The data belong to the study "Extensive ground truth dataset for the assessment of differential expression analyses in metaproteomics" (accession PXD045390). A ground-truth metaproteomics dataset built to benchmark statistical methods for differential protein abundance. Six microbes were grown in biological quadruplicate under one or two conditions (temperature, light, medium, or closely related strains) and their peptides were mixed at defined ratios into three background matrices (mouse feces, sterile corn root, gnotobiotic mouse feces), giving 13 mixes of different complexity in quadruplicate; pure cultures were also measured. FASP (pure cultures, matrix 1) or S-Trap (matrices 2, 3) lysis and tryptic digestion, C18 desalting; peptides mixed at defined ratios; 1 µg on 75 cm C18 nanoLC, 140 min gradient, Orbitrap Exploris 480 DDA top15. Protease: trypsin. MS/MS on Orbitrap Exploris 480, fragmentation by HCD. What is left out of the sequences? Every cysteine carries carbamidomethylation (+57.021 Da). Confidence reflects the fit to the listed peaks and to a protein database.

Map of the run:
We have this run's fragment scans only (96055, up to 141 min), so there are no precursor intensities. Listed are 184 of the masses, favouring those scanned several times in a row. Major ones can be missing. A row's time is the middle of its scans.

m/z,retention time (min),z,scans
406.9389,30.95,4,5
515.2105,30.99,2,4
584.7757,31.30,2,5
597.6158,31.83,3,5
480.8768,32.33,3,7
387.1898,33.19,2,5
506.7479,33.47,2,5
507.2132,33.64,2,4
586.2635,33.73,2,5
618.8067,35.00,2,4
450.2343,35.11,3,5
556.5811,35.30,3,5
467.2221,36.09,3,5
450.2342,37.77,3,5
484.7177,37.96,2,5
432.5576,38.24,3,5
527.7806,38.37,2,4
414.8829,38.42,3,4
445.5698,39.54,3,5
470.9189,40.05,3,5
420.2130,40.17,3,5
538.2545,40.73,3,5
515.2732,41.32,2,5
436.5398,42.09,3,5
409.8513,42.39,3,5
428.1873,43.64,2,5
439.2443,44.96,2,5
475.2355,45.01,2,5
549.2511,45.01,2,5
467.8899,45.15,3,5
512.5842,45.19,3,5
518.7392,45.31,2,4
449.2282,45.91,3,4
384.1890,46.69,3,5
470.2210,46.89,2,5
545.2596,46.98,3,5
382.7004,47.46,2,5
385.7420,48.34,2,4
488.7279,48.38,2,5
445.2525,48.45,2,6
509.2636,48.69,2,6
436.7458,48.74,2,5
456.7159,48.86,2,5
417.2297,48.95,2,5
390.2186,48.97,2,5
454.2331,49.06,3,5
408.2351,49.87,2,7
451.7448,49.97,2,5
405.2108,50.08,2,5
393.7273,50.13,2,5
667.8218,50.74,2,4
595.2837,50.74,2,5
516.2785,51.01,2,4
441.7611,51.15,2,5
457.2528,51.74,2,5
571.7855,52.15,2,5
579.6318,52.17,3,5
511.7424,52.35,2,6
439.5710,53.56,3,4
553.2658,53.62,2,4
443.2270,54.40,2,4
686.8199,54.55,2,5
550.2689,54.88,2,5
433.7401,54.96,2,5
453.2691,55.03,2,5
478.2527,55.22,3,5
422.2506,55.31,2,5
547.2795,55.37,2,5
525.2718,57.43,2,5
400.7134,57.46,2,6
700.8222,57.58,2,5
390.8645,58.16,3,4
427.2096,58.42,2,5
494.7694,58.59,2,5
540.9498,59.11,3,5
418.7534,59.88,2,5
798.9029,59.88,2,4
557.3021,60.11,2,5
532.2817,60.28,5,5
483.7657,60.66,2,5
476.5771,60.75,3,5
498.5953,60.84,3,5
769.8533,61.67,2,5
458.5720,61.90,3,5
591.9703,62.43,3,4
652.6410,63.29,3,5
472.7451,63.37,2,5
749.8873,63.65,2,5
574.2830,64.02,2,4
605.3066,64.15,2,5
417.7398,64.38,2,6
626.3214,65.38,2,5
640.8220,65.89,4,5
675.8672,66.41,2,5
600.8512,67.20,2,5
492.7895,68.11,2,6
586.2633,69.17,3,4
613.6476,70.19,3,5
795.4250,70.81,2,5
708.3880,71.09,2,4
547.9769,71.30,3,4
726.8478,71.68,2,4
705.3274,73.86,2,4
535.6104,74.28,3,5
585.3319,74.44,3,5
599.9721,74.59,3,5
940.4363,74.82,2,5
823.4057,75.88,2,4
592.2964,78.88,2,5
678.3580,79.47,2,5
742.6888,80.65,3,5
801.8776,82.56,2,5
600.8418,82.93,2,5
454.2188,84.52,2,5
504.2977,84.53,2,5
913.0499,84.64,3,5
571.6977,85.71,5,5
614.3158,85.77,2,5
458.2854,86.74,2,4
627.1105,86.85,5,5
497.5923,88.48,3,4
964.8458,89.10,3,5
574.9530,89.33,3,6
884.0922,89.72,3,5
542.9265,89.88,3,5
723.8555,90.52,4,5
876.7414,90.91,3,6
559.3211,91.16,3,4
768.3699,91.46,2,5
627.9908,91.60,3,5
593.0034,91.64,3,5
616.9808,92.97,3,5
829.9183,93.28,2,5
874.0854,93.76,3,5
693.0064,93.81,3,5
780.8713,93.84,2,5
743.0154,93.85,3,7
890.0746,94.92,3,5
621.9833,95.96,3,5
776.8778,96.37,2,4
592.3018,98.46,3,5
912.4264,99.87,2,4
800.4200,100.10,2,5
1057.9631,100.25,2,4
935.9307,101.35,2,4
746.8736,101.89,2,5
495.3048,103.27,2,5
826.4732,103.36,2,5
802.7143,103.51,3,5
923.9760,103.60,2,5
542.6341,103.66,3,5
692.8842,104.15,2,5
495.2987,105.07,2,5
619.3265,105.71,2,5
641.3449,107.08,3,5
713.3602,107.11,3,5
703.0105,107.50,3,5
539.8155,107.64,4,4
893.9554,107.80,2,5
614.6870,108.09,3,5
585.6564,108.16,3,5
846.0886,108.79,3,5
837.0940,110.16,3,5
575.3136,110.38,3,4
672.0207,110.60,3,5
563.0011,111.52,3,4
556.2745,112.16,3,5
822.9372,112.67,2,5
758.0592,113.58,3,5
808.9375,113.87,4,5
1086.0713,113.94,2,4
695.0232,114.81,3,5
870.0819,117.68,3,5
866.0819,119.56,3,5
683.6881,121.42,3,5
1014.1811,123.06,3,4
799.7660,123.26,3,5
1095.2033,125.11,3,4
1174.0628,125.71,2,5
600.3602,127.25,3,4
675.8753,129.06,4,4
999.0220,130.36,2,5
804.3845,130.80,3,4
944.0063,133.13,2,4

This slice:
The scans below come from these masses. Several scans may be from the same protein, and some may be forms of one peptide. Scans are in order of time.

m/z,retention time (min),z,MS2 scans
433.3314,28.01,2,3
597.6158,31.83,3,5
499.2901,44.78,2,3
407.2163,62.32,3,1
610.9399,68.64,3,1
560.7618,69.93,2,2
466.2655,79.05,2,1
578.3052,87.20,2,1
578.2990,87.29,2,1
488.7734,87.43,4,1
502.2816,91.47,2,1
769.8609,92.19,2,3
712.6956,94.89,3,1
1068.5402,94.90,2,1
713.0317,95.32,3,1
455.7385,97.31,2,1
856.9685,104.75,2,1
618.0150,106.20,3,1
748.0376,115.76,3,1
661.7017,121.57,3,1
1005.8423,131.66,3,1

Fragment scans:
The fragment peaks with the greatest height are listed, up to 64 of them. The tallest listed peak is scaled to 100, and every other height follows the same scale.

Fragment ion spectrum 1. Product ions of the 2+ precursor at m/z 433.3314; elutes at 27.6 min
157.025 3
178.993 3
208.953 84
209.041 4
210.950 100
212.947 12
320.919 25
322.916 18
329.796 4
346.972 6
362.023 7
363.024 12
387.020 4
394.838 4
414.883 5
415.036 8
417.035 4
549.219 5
Peak assignments: no ion series assigned
Hits: not identified

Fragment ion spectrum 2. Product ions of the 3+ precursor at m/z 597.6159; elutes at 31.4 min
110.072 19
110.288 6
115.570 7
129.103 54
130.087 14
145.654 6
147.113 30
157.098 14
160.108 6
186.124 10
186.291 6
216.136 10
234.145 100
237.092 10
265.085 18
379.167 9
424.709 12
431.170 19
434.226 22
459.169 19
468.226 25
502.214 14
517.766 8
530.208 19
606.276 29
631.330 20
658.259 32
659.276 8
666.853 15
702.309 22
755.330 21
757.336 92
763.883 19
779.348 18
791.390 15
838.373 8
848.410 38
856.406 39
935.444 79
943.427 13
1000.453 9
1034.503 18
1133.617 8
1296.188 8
Peak assignments: no ion series assigned
Hits: unidentified

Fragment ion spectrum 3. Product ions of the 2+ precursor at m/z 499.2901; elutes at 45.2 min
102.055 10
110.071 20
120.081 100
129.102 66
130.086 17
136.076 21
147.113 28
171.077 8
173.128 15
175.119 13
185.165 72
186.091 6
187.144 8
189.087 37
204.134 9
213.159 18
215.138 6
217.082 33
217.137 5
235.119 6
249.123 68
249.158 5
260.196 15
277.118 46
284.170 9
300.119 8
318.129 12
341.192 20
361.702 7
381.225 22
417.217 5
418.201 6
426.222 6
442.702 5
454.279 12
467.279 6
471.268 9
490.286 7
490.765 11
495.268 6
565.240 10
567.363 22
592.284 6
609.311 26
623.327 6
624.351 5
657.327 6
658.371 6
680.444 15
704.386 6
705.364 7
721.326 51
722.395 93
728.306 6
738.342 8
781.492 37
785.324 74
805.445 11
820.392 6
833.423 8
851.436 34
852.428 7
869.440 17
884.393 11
Peak assignments:
102.055  imm(E)
110.071  imm(H)
129.102  y1-H2O
130.086  y1-NH3
147.113  y1
189.087  a2
204.134  y2
217.082  b2
300.119  b3-H2O
318.129  b3
341.192  y3
454.279  y4
490.286  parent-H2O++
567.363  y5
680.444  y6
781.492  y7
Hits: {"SETLLLHGK": "very high, 99%"}
Probably co-isolated: LVGYM(ox)QDR [z=2] - y1 175.119, b2 213.159, y3 418.201, y4 565.240, y5 728.306, y6 785.324, y7 884.393

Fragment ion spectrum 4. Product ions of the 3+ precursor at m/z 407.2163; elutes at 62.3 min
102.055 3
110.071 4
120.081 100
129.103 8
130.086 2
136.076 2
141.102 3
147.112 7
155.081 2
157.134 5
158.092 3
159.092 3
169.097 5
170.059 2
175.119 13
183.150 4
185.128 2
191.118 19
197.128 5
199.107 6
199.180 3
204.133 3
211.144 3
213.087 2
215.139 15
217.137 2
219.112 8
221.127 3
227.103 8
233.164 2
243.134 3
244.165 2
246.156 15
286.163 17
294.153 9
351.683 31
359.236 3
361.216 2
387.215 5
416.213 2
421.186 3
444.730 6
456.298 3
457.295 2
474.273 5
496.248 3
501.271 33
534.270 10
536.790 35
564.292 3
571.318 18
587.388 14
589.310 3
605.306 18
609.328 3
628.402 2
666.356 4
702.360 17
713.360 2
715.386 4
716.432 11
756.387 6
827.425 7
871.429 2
Peak assignments:
102.055  imm(E)
120.081  imm(F)
157.134  internal-AL-CO
158.092  y1-NH3
175.119  y1
185.128  internal-AL
191.118  a2
215.139  internal-EI-CO
219.112  b2
243.134  internal-EI
246.156  y2
387.215  y6++
444.730  y7++
501.271  y8++
536.790  y9++
871.429  y7-NH3
Hits: {"FALDREIEAR": "high, 85%"}

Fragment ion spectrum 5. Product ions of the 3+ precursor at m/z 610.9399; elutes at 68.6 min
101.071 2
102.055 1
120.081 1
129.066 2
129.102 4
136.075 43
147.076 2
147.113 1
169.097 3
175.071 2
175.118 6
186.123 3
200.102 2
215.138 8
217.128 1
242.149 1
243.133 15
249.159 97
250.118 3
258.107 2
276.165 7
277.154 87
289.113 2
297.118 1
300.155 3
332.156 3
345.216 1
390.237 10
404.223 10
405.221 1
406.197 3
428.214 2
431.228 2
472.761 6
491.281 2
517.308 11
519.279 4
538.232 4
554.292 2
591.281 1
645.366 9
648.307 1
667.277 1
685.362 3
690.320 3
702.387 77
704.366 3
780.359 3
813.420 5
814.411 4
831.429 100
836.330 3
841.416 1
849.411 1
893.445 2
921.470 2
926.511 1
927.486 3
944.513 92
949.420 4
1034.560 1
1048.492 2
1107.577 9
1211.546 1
Peak assignments:
129.102  y1-H2O
136.075  imm(Y)
147.076  a2
147.113  y1
175.071  b2
289.113  b3
690.320  y12++
836.330  y7
949.420  y8
1048.492  y9
1211.546  y10
Hits: {"SSNYPAYVLGYHGCDK": "high, 90%"}
Probably co-isolated: LYIEGQLQTR [z=2] - y1 175.118, y2 276.165, b2 277.154, b3 390.237, y3 404.223, y4 517.308, b4 519.279, y5 645.366, y6 702.387, y7 831.429, y8 944.513, y9 1107.577

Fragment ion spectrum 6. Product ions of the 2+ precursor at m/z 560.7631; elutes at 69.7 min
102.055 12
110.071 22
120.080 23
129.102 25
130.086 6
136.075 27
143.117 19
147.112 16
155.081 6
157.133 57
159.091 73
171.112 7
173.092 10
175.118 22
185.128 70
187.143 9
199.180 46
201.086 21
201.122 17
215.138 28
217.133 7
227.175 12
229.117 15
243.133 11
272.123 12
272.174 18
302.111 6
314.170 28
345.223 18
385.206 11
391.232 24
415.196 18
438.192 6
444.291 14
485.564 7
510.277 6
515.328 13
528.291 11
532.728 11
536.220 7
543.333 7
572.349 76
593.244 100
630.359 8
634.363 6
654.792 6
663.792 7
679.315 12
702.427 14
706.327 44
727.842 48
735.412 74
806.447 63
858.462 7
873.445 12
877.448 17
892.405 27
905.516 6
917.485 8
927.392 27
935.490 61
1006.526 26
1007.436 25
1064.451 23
Peak assignments:
159.091  imm(W)
175.118  y1
201.122  a2
229.117  b2
415.196  b3
438.192  y7-NH3++
536.220  y4
593.244  y5
706.327  y6
892.405  y7
1007.436  y8
Hits: {"IDWIGNSCR": "very high, 99%"}
Probably co-isolated: LAEAYGAVGLR [z=2] - b2 185.128, b3 314.170, y3 345.223, b4 385.206, y4 444.291, y5 515.328, y6 572.349, y7 735.412, y8 806.447, y9 935.490, y10 1006.526

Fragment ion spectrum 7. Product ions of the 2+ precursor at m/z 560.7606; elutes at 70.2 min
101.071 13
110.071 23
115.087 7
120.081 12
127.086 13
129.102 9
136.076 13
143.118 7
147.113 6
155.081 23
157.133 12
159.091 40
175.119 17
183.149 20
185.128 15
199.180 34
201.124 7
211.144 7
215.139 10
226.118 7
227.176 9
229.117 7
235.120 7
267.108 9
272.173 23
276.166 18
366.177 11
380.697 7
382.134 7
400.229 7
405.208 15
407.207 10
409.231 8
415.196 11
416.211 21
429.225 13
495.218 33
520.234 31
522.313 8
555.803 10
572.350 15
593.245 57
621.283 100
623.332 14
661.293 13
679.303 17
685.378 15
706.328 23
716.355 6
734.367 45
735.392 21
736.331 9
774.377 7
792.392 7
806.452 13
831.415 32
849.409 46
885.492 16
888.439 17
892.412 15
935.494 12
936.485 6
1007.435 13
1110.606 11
Same precursor as scan 6 and at about the same time. The peaks in common include scan 6's b2, b3, y1, y5, y6, y7 and y8.
Peak assignments:
159.091  imm(W)
175.119  y1
201.124  a2
229.117  b2
415.196  b3
495.218  y8-H2O++
593.245  y5
706.328  y6
892.412  y7
1007.435  y8
Hits: {"IDWIGNSCR": "very high, 99%"}
Probably co-isolated: IDHEPSLGPLTDETR [z=3] - y2 276.166, b3 366.177, y3 405.208, y4 520.234, y5 621.283, b6 679.303, y6 734.367, b7 792.392, y7 831.415, b8 849.409, y8 888.439

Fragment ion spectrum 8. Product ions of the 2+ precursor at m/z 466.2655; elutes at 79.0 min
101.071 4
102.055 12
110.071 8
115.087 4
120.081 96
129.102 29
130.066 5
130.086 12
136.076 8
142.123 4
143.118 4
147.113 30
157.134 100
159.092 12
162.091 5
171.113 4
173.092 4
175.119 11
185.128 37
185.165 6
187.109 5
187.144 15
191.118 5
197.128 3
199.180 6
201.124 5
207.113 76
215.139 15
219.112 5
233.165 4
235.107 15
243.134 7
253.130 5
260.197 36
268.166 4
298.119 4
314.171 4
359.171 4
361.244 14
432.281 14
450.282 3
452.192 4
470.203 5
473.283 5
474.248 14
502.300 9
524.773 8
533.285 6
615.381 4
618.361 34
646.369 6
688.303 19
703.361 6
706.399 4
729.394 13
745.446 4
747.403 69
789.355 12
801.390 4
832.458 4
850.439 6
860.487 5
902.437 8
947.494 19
Peak assignments:
102.055  imm(E)
129.102  y1-H2O
130.086  y1-NH3
147.113  y1
157.134  a2
159.092  imm(W)
173.092  internal-AT
185.128  b2
187.144  internal-TL-CO
197.128  internal-TL-H2O
215.139  internal-TL
243.134  internal-LE
260.197  y2
314.171  b3
359.171  internal-WAT
361.244  y3
432.281  y4
618.361  y5
729.394  y6-H2O
747.403  y6
860.487  y7
Hits: {"ALEWATLK": "very high, 99%"}

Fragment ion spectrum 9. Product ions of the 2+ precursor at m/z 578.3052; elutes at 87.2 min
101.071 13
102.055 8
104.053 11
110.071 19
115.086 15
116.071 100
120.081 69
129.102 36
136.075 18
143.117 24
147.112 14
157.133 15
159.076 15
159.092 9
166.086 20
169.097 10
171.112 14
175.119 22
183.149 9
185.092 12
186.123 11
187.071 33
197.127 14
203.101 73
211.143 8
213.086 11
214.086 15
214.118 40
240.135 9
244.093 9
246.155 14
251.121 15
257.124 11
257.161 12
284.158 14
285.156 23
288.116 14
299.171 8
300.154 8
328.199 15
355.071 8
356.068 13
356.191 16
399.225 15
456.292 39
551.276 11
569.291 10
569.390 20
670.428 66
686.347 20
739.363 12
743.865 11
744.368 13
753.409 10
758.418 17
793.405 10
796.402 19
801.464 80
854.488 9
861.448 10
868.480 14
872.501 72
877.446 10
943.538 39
Peak assignments:
102.055  imm(E)
116.071  y1
159.076  a2
185.092  y2-H2O
187.071  b2
203.101  y2
284.158  y3-H2O
288.116  b3
399.225  y4
551.276  b6-H2O
569.291  b6
739.363  b8-H2O
753.409  y8-H2O
868.480  y9
Hits: {"GETPALTSPVSP": "high, 90%"}
Probably co-isolated: GGVAAMTLPIAR [z=2] - y1 175.119, b3 214.118, y2 246.155, b4 285.156, b5 356.191, y4 456.292, y7 801.464, y8 872.501, y9 943.538

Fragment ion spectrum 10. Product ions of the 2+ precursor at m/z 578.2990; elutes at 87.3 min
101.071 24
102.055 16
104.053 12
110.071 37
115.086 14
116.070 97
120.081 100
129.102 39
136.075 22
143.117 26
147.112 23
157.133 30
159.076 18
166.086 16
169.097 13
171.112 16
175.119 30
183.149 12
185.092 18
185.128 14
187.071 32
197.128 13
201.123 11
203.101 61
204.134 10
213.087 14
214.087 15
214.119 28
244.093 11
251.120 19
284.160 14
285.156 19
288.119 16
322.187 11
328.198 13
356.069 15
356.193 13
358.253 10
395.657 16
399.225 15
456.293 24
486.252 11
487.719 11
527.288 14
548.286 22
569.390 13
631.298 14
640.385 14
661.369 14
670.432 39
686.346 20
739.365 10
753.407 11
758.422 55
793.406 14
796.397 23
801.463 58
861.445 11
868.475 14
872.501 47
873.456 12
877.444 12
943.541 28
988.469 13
Same precursor as scan 9 and at about the same time. Shared peaks include that scan's b2, b3, y1, y2, y4 and y9.
Peak assignments:
102.055  imm(E)
116.070  y1
159.076  a2
185.092  y2-H2O
187.071  b2
203.101  y2
284.160  y3-H2O
288.119  b3
399.225  y4
486.252  y5
739.365  b8-H2O
753.407  y8-H2O
868.475  y9
Hits: {"GETPALTSPVSP": "very high, 99%"}
Probably co-isolated: GGVAAMTLPIAR [z=2] - y1 175.119, b3 214.119, b4 285.156, b5 356.193, y4 456.293, y7 801.463, y8 872.501, y9 943.541

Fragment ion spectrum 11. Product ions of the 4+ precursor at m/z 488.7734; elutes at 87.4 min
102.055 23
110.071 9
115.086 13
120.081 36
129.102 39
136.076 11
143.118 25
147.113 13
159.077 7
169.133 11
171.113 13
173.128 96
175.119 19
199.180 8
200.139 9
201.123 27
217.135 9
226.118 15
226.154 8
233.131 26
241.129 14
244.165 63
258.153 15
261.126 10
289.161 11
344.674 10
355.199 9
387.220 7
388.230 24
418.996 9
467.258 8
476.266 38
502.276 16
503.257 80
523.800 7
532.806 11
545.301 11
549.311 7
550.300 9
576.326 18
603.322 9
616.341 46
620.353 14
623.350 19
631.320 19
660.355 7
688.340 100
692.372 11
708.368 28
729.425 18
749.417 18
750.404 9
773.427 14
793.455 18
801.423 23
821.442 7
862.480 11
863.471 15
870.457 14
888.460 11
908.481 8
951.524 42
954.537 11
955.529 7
Peak assignments:
102.055  imm(E)
110.071  imm(H)
120.081  imm(F)
129.102  y1-H2O
143.118  internal-GL-CO
147.113  y1
159.077  internal-GT
171.113  internal-GL
173.128  internal-LS-CO
201.123  internal-LS
226.154  y2-H2O
241.129  b2-NH3
244.165  y2
258.153  b2
344.674  b6++
355.199  y3-H2O
388.230  y7-H2O++
467.258  y9-H2O++
476.266  y9++
502.276  b4
523.800  y10-H2O++
532.806  y10++
576.326  y11++
603.322  a5
623.350  y5
631.320  b5
688.340  b6
773.427  a7
793.455  y7
801.423  b7
888.460  b8
951.524  y9
Hits: {"TRPFEGLSIGTGIHLEPK": "very high, 99%"}
Probably co-isolated: M(ox)LGLKPDKVPQLLDVNR [z=4] - y1 175.119, b2 261.126, y2 289.161, y4 503.257, y5 616.341, y6 729.425, y8 954.537

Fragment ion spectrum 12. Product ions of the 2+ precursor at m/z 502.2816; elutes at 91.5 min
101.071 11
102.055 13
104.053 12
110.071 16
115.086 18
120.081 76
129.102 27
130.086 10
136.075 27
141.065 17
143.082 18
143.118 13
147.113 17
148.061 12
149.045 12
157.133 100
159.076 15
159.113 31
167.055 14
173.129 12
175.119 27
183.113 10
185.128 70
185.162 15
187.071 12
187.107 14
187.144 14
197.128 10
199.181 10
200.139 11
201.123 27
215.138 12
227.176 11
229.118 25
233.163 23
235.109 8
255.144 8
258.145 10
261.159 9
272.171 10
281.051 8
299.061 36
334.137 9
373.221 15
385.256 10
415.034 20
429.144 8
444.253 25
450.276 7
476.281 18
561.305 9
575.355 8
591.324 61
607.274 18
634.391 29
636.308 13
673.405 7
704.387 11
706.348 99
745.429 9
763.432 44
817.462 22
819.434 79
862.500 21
Peak assignments:
120.081  imm(F)
157.133  a2
175.119  y1
185.128  b2
199.181  internal-LL-CO
201.123  internal-LD-CO
227.176  internal-LL
229.118  internal-LD
255.144  y2-NH3
272.171  y2
334.137  internal-DFA
373.221  y3
444.253  y4
591.324  y5
706.348  y6
819.434  y7
Hits: {"ALLDFATPR": "low, 50%", "ALIDFATPR": "low, 50%"}
The I/L forms fit the peaks equally well.

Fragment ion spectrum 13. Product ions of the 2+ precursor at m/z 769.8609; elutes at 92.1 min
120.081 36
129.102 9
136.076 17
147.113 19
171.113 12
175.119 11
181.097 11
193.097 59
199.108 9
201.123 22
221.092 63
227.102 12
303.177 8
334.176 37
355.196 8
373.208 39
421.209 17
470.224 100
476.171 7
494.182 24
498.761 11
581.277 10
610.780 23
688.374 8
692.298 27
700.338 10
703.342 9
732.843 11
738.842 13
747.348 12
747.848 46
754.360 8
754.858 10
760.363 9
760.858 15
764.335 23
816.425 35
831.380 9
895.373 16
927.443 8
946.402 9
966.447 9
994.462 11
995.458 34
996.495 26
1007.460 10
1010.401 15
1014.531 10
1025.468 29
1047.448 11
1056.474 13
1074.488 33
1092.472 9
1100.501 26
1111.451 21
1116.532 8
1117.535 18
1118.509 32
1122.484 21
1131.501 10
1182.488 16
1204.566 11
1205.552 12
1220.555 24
Peak assignments:
120.081  imm(F)
136.076  imm(Y)
171.113  b2
175.119  y1
303.177  y3
610.780  y11++
760.363  parent-H2O++
760.858  parent-NH3++
994.462  y9
995.458  y9 13C
1220.555  y11
Hits: {"GLFPEGNEIYDGAR picked at isotope +1": "low, 55%"}

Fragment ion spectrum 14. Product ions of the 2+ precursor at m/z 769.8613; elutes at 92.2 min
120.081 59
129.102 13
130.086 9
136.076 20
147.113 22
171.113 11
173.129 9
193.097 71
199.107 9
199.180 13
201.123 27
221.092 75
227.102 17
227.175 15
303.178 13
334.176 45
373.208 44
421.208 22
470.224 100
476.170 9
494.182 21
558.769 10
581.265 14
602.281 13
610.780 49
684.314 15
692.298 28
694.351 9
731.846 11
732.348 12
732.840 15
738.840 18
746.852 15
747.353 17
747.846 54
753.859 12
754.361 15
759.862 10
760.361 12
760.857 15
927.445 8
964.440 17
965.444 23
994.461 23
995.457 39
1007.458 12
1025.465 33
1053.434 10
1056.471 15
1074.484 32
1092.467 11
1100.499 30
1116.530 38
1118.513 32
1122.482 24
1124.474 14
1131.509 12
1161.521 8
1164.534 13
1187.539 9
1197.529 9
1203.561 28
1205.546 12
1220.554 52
Peak assignments:
120.081  imm(F)
136.076  imm(Y)
171.113  b2
303.178  y3
581.265  y5
610.780  y11++
684.314  y12++
694.351  y6
731.846  y13-H2O++
732.348  y13-NH3++
760.361  parent-H2O++
760.857  parent-NH3++
994.461  y9
995.457  y9 13C
1220.554  y11
Hits: {"GLFPEGNEIYDGAR picked at isotope +1": "moderate, 65%"}

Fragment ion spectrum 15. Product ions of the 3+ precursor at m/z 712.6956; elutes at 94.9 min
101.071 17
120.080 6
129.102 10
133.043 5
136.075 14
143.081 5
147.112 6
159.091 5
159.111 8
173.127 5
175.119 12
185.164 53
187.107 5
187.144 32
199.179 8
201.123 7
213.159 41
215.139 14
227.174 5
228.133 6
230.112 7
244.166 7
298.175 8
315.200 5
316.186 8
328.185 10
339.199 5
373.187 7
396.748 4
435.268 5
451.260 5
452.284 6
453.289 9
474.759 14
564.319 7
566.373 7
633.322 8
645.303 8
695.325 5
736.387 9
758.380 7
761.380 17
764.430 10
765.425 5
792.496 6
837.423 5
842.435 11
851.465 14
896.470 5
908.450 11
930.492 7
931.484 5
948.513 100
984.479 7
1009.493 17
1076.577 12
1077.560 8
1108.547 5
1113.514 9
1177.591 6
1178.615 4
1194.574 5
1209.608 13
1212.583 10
Peak assignments:
101.071  imm(Q)
120.080  imm(F)
133.043  imm(C(cam))
173.127  internal-TV-CO
175.119  y1
185.164  a2
201.123  internal-TV
213.159  b2
228.133  internal-NL
230.112  internal-TQ
373.187  b3
435.268  y3
474.759  y8++
564.319  y4
645.303  b6
758.380  b7
764.430  y6
851.465  y7
930.492  y8-H2O
931.484  y8-NH3
948.513  y8
1076.577  y9
Hits: {"LVCTGNLNSTQPSTVEFLR": "very high, 99%"}

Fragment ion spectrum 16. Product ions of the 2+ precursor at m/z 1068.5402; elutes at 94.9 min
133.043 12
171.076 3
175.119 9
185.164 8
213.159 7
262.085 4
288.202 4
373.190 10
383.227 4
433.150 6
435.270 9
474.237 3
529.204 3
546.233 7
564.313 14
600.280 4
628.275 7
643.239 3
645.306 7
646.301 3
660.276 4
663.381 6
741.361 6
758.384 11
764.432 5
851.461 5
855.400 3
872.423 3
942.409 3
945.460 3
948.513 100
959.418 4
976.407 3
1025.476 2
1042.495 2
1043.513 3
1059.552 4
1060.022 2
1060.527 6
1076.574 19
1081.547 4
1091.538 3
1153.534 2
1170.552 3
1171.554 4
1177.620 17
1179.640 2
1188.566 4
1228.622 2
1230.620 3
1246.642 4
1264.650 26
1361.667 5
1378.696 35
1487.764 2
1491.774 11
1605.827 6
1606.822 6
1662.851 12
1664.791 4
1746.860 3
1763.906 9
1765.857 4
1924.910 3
The same neutral mass as scan 15, at another charge and at about the same time. Shared peaks include scan 15's b7, y1, y3, y4, y6, y7, y8 and y9.
Peak assignments:
133.043  imm(C(cam))
175.119  y1
185.164  a2
213.159  b2
262.085  internal-CT
288.202  y2
373.190  b3
433.150  internal-CTGN
435.270  y3
474.237  b4
564.313  y4
628.275  b6-NH3
645.306  b6
663.381  y5
741.361  b7-NH3
758.384  b7
764.432  y6
851.461  y7
855.400  b8-NH3
872.423  b8
948.513  y8
1042.495  b10-H2O
1060.022  parent-NH3++
1060.527  parent-NH3++ 13C
1076.574  y9
1170.552  b11-H2O
1177.620  y10
1188.566  b11
1246.642  y11-H2O
1264.650  y11
1361.667  y12-NH3
1378.696  y12
1491.774  y13
1605.827  y14
1606.822  y14 13C
1662.851  y15
1746.860  y16-NH3
1763.906  y16
Hits: {"LVCTGNLNSTQPSTVEFLR": "very high, 99%"}

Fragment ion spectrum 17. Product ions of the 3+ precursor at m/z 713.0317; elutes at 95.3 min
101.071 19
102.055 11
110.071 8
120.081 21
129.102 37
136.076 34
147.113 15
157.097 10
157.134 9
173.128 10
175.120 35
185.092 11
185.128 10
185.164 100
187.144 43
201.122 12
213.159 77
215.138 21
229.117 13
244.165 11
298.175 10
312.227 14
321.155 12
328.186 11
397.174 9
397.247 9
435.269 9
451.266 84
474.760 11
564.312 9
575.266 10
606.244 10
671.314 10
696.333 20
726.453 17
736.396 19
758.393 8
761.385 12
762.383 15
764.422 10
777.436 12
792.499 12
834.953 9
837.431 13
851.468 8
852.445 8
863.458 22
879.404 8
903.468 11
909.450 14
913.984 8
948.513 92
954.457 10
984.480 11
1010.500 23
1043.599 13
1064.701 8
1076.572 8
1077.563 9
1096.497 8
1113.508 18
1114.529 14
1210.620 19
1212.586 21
Peak assignments:
101.071  imm(Q)
102.055  imm(E)
120.081  imm(F)
175.120  y1
185.164  a2
213.159  b2
435.269  y3
474.760  y8++
564.312  y4
758.393  b7
764.422  y6
851.468  y7
948.513  y8
1076.572  y9
Hits: {"LVCTGNLNSTQPSTVEFLR picked at isotope +1": "very high, 98%"}

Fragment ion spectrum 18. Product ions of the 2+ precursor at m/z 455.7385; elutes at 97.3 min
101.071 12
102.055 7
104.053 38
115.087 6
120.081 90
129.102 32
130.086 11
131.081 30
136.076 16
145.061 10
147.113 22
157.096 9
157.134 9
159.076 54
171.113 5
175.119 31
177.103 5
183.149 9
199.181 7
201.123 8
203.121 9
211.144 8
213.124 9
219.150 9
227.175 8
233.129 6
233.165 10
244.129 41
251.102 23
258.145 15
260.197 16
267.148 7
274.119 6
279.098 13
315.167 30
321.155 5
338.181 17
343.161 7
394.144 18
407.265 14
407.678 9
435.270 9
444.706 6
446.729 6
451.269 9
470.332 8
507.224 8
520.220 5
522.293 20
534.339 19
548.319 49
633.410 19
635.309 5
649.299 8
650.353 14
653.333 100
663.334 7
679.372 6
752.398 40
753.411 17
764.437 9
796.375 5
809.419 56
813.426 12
Peak assignments:
104.053  imm(M)
120.081  imm(F)
129.102  y1-H2O
130.086  y1-NH3
131.081  a2
147.113  y1
157.096  internal-GV
159.076  b2
258.145  b3
260.197  y2
394.144  internal-MDF
407.265  y3
446.729  parent-H2O++
507.224  internal-MDFL
522.293  y4
653.333  y5
752.398  y6
809.419  y7
Hits: {"TGVMDFLK": "very high, 99%"}

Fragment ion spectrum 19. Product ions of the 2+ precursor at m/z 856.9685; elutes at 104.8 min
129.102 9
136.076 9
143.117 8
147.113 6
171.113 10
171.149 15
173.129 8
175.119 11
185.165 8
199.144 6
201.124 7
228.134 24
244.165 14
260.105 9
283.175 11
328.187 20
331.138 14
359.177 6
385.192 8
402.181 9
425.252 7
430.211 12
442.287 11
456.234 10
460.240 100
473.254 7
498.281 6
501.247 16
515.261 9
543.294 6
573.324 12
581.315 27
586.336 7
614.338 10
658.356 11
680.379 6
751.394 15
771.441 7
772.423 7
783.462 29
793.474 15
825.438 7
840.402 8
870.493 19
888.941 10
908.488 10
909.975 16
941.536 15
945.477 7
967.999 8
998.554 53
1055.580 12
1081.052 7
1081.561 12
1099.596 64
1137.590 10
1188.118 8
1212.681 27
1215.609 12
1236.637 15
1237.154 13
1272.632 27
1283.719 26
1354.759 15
Peak assignments:
129.102  y1-H2O
143.117  a2
147.113  y1
171.113  b2
228.134  b3
260.105  internal-GMA
359.177  b4
430.211  b5
460.240  y4
473.254  a6
501.247  b6
573.324  y5
586.336  a7
614.338  b7
783.462  y7
825.438  b10-H2O
870.493  y8
941.536  y9
998.554  y10
1099.596  y11
1212.681  y12
1283.719  y13
1354.759  y14
Hits: {"AVGMAALTGASPLLPSEK": "very high, 99%"}
Probably co-isolated: VLDIGCGGGLLSEPVAR [z=2] - y1 175.119, b3 328.187, y6 658.356, y7 771.441, y11 1055.580, y12 1215.609, y13 1272.632

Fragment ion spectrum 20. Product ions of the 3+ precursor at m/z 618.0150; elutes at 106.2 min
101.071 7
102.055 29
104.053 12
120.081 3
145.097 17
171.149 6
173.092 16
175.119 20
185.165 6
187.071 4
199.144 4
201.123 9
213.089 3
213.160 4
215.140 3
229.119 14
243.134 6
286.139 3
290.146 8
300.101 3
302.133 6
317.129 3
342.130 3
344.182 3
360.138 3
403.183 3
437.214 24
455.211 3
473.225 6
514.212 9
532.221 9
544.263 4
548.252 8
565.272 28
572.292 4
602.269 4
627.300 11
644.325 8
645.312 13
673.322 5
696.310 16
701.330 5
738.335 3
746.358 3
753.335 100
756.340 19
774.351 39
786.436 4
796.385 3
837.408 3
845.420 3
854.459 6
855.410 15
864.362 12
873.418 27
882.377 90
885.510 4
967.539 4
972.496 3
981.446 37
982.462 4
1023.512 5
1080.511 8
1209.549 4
Peak assignments:
102.055  a1
104.053  imm(M)
627.300  b5-NH3
644.325  b5
786.436  y7
854.459  b7
885.510  y8
967.539  b8
Hits: {"ERLNMPILVINDSPIK": "very low, 35%"}
Probably co-isolated: TAETELEVVEGMQFDR [z=3] - b2 173.092, y1 175.119, y2 290.146, b3 302.133, b4 403.183, y3 437.214, y4 565.272, b6 645.312, y6 753.335, b7 774.351, b8 873.418, y7 882.377, b9 972.496, y8 981.446, y9 1080.511

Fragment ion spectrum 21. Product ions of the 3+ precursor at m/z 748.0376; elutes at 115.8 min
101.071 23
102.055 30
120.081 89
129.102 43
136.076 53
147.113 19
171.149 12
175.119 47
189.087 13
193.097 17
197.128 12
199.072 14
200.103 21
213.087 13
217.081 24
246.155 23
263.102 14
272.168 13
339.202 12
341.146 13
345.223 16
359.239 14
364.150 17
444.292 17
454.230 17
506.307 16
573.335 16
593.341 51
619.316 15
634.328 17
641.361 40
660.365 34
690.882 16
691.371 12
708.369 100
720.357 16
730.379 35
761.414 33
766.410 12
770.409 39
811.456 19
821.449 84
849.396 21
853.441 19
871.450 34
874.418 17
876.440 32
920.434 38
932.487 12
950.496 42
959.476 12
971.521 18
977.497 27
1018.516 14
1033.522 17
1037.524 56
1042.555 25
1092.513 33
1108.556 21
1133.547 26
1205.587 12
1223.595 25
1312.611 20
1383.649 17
Peak assignments: no ion series assigned
Hits: no confident match
Several fragments fit a peptide of similar m/z: AGAISAYLLAGYDTDTSEVAVR [z=3] - y1 175.119, b3 200.103, y3 345.223, y4 444.292, y5 573.335, y6 660.365, y7 761.414, y8 876.440, y10 1092.513

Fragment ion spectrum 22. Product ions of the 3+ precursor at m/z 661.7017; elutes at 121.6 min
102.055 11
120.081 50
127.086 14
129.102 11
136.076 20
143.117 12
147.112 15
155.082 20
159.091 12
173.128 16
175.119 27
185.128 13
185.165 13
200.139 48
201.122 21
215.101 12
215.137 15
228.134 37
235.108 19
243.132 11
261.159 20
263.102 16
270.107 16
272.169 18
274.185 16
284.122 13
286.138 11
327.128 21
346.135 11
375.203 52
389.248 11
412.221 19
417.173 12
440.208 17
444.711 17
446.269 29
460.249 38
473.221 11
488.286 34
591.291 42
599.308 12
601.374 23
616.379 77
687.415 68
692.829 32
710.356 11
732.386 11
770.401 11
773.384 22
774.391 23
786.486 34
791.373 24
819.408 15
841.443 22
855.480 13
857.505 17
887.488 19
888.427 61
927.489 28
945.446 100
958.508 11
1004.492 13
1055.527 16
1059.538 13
Peak assignments:
102.055  imm(E)
175.119  y1
185.128  b2
286.138  internal-AVD
389.248  y3
446.269  y4
616.379  y6
687.415  y7
770.401  b8
786.486  y8
841.443  b9
857.505  y9
1055.527  b11
Hits: {"LAVNTAEAAVDAAVAGLGITR": "very high, 99%"}
Probably co-isolated: NLFLLPGDGIGPEAMGEVR [z=3] - b2 228.134, y2 274.185, b3 375.203, y4 460.249, b4 488.286, y5 591.291, y7 791.373, b9 927.489, y9 945.446

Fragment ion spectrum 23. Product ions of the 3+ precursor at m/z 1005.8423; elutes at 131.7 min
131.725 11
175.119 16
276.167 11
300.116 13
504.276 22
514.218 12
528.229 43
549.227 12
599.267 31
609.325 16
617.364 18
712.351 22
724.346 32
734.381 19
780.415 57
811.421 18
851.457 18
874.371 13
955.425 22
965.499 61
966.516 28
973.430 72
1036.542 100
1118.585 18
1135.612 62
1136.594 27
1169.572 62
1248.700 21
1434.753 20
Peak assignments:
175.119  y1
276.167  y2
504.276  y4
514.218  b6
528.229  internal-PSDID
599.267  internal-PSDIDA
609.325  internal-PVPSDI
617.364  y5
780.415  y6
851.457  y7
874.371  b9
955.425  b10-H2O
965.499  y8
973.430  b10
1036.542  y9
1118.585  y10-NH3
1135.612  y10
1169.572  b12
1248.700  y11
1434.753  y13
Hits: {"GEAGAQSCLVPVPSDIDALVANAYLDLTR": "very high, 99%"}

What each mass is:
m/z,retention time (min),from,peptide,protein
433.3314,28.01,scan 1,no label,-
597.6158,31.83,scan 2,no label,-
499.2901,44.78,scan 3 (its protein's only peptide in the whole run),SETLLLHGK,attS (rests on one peptide)
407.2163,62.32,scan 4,FALDREIEAR,Patatin family protein (Q1MKW3)
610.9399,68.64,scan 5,SSNYPAYVLGYHGCDK,Uncharacterized protein (Q1M993)
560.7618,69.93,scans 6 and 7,IDWIGNSCR,Adenosylhomocysteinase (S-adenosyl-L-homocysteine hydrolase) (Q1MKZ8)
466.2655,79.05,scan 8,ALEWATLK,Uncharacterized protein (Q1M993)
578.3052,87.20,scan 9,GETPALTSPVSP,Uncharacterized protein (Q1M993)
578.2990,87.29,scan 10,GETPALTSPVSP,Uncharacterized protein (Q1M993)
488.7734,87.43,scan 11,TRPFEGLSIGTGIHLEPK,Adenosylhomocysteinase (S-adenosyl-L-homocysteine hydrolase) (Q1MKZ8)
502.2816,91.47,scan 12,ALLDFATPR (I or L uncertain),HTH-type transcriptional regulator TtuA (Q1MJE1)
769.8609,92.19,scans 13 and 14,GLFPEGNEIYDGAR picked at isotope +1 (uncertain),"Uncharacterized protein (Q1M993), if the peptide is right"
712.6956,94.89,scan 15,LVCTGNLNSTQPSTVEFLR,Adenosylhomocysteinase (S-adenosyl-L-homocysteine hydrolase) (Q1MKZ8)
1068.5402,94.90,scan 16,LVCTGNLNSTQPSTVEFLR,Adenosylhomocysteinase (S-adenosyl-L-homocysteine hydrolase) (Q1MKZ8)
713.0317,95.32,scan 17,LVCTGNLNSTQPSTVEFLR picked at isotope +1,Adenosylhomocysteinase (S-adenosyl-L-homocysteine hydrolase) (Q1MKZ8)
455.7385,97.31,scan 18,TGVMDFLK,Patatin family protein (Q1MKW3)
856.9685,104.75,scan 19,AVGMAALTGASPLLPSEK,Uncharacterized protein (Q1M993)
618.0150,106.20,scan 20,ERLNMPILVINDSPIK (only a guess),"Adenosylhomocysteinase (S-adenosyl-L-homocysteine hydrolase) (Q1MKZ8), if the peptide is right"
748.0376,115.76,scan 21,no label,-
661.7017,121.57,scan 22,LAVNTAEAAVDAAVAGLGITR,HTH-type transcriptional regulator TtuA (Q1MJE1)
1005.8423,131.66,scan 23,GEAGAQSCLVPVPSDIDALVANAYLDLTR,Adenosylhomocysteinase (S-adenosyl-L-homocysteine hydrolase) (Q1MKZ8)

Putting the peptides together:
- Scans 4 and 18: 2 peptides of Patatin family protein (RL0894, Q1MKW3, Rhizobium johnstonii). These scans cover residues 257-264 and 281-290 of its 293 residues.
- Scans 5, 8, 9, 10 and 19: 4 peptides of Uncharacterized protein (pRL80126, Q1M993, Rhizobium johnstonii). These scans cover residues 2-35, 54-61 and 194-205 of its 205 residues. Scans 13 and 14 may belong here too.
- Scans 6, 7, 11, 15, 16, 17 and 23: 4 peptides of Adenosylhomocysteinase (S-adenosyl-L-homocysteine hydrolase) (RL0860, Q1MKZ8, Rhizobium johnstonii). These scans cover residues 8-16, 28-45, 60-78 and 357-385 of its 385 residues. Scan 20 may belong here too.
- Scans 12 and 22: 2 peptides of HTH-type transcriptional regulator TtuA (RL1424, Q1MJE1, Rhizobium johnstonii). These scans cover residues 218-238 and 283-291 of its 308 residues.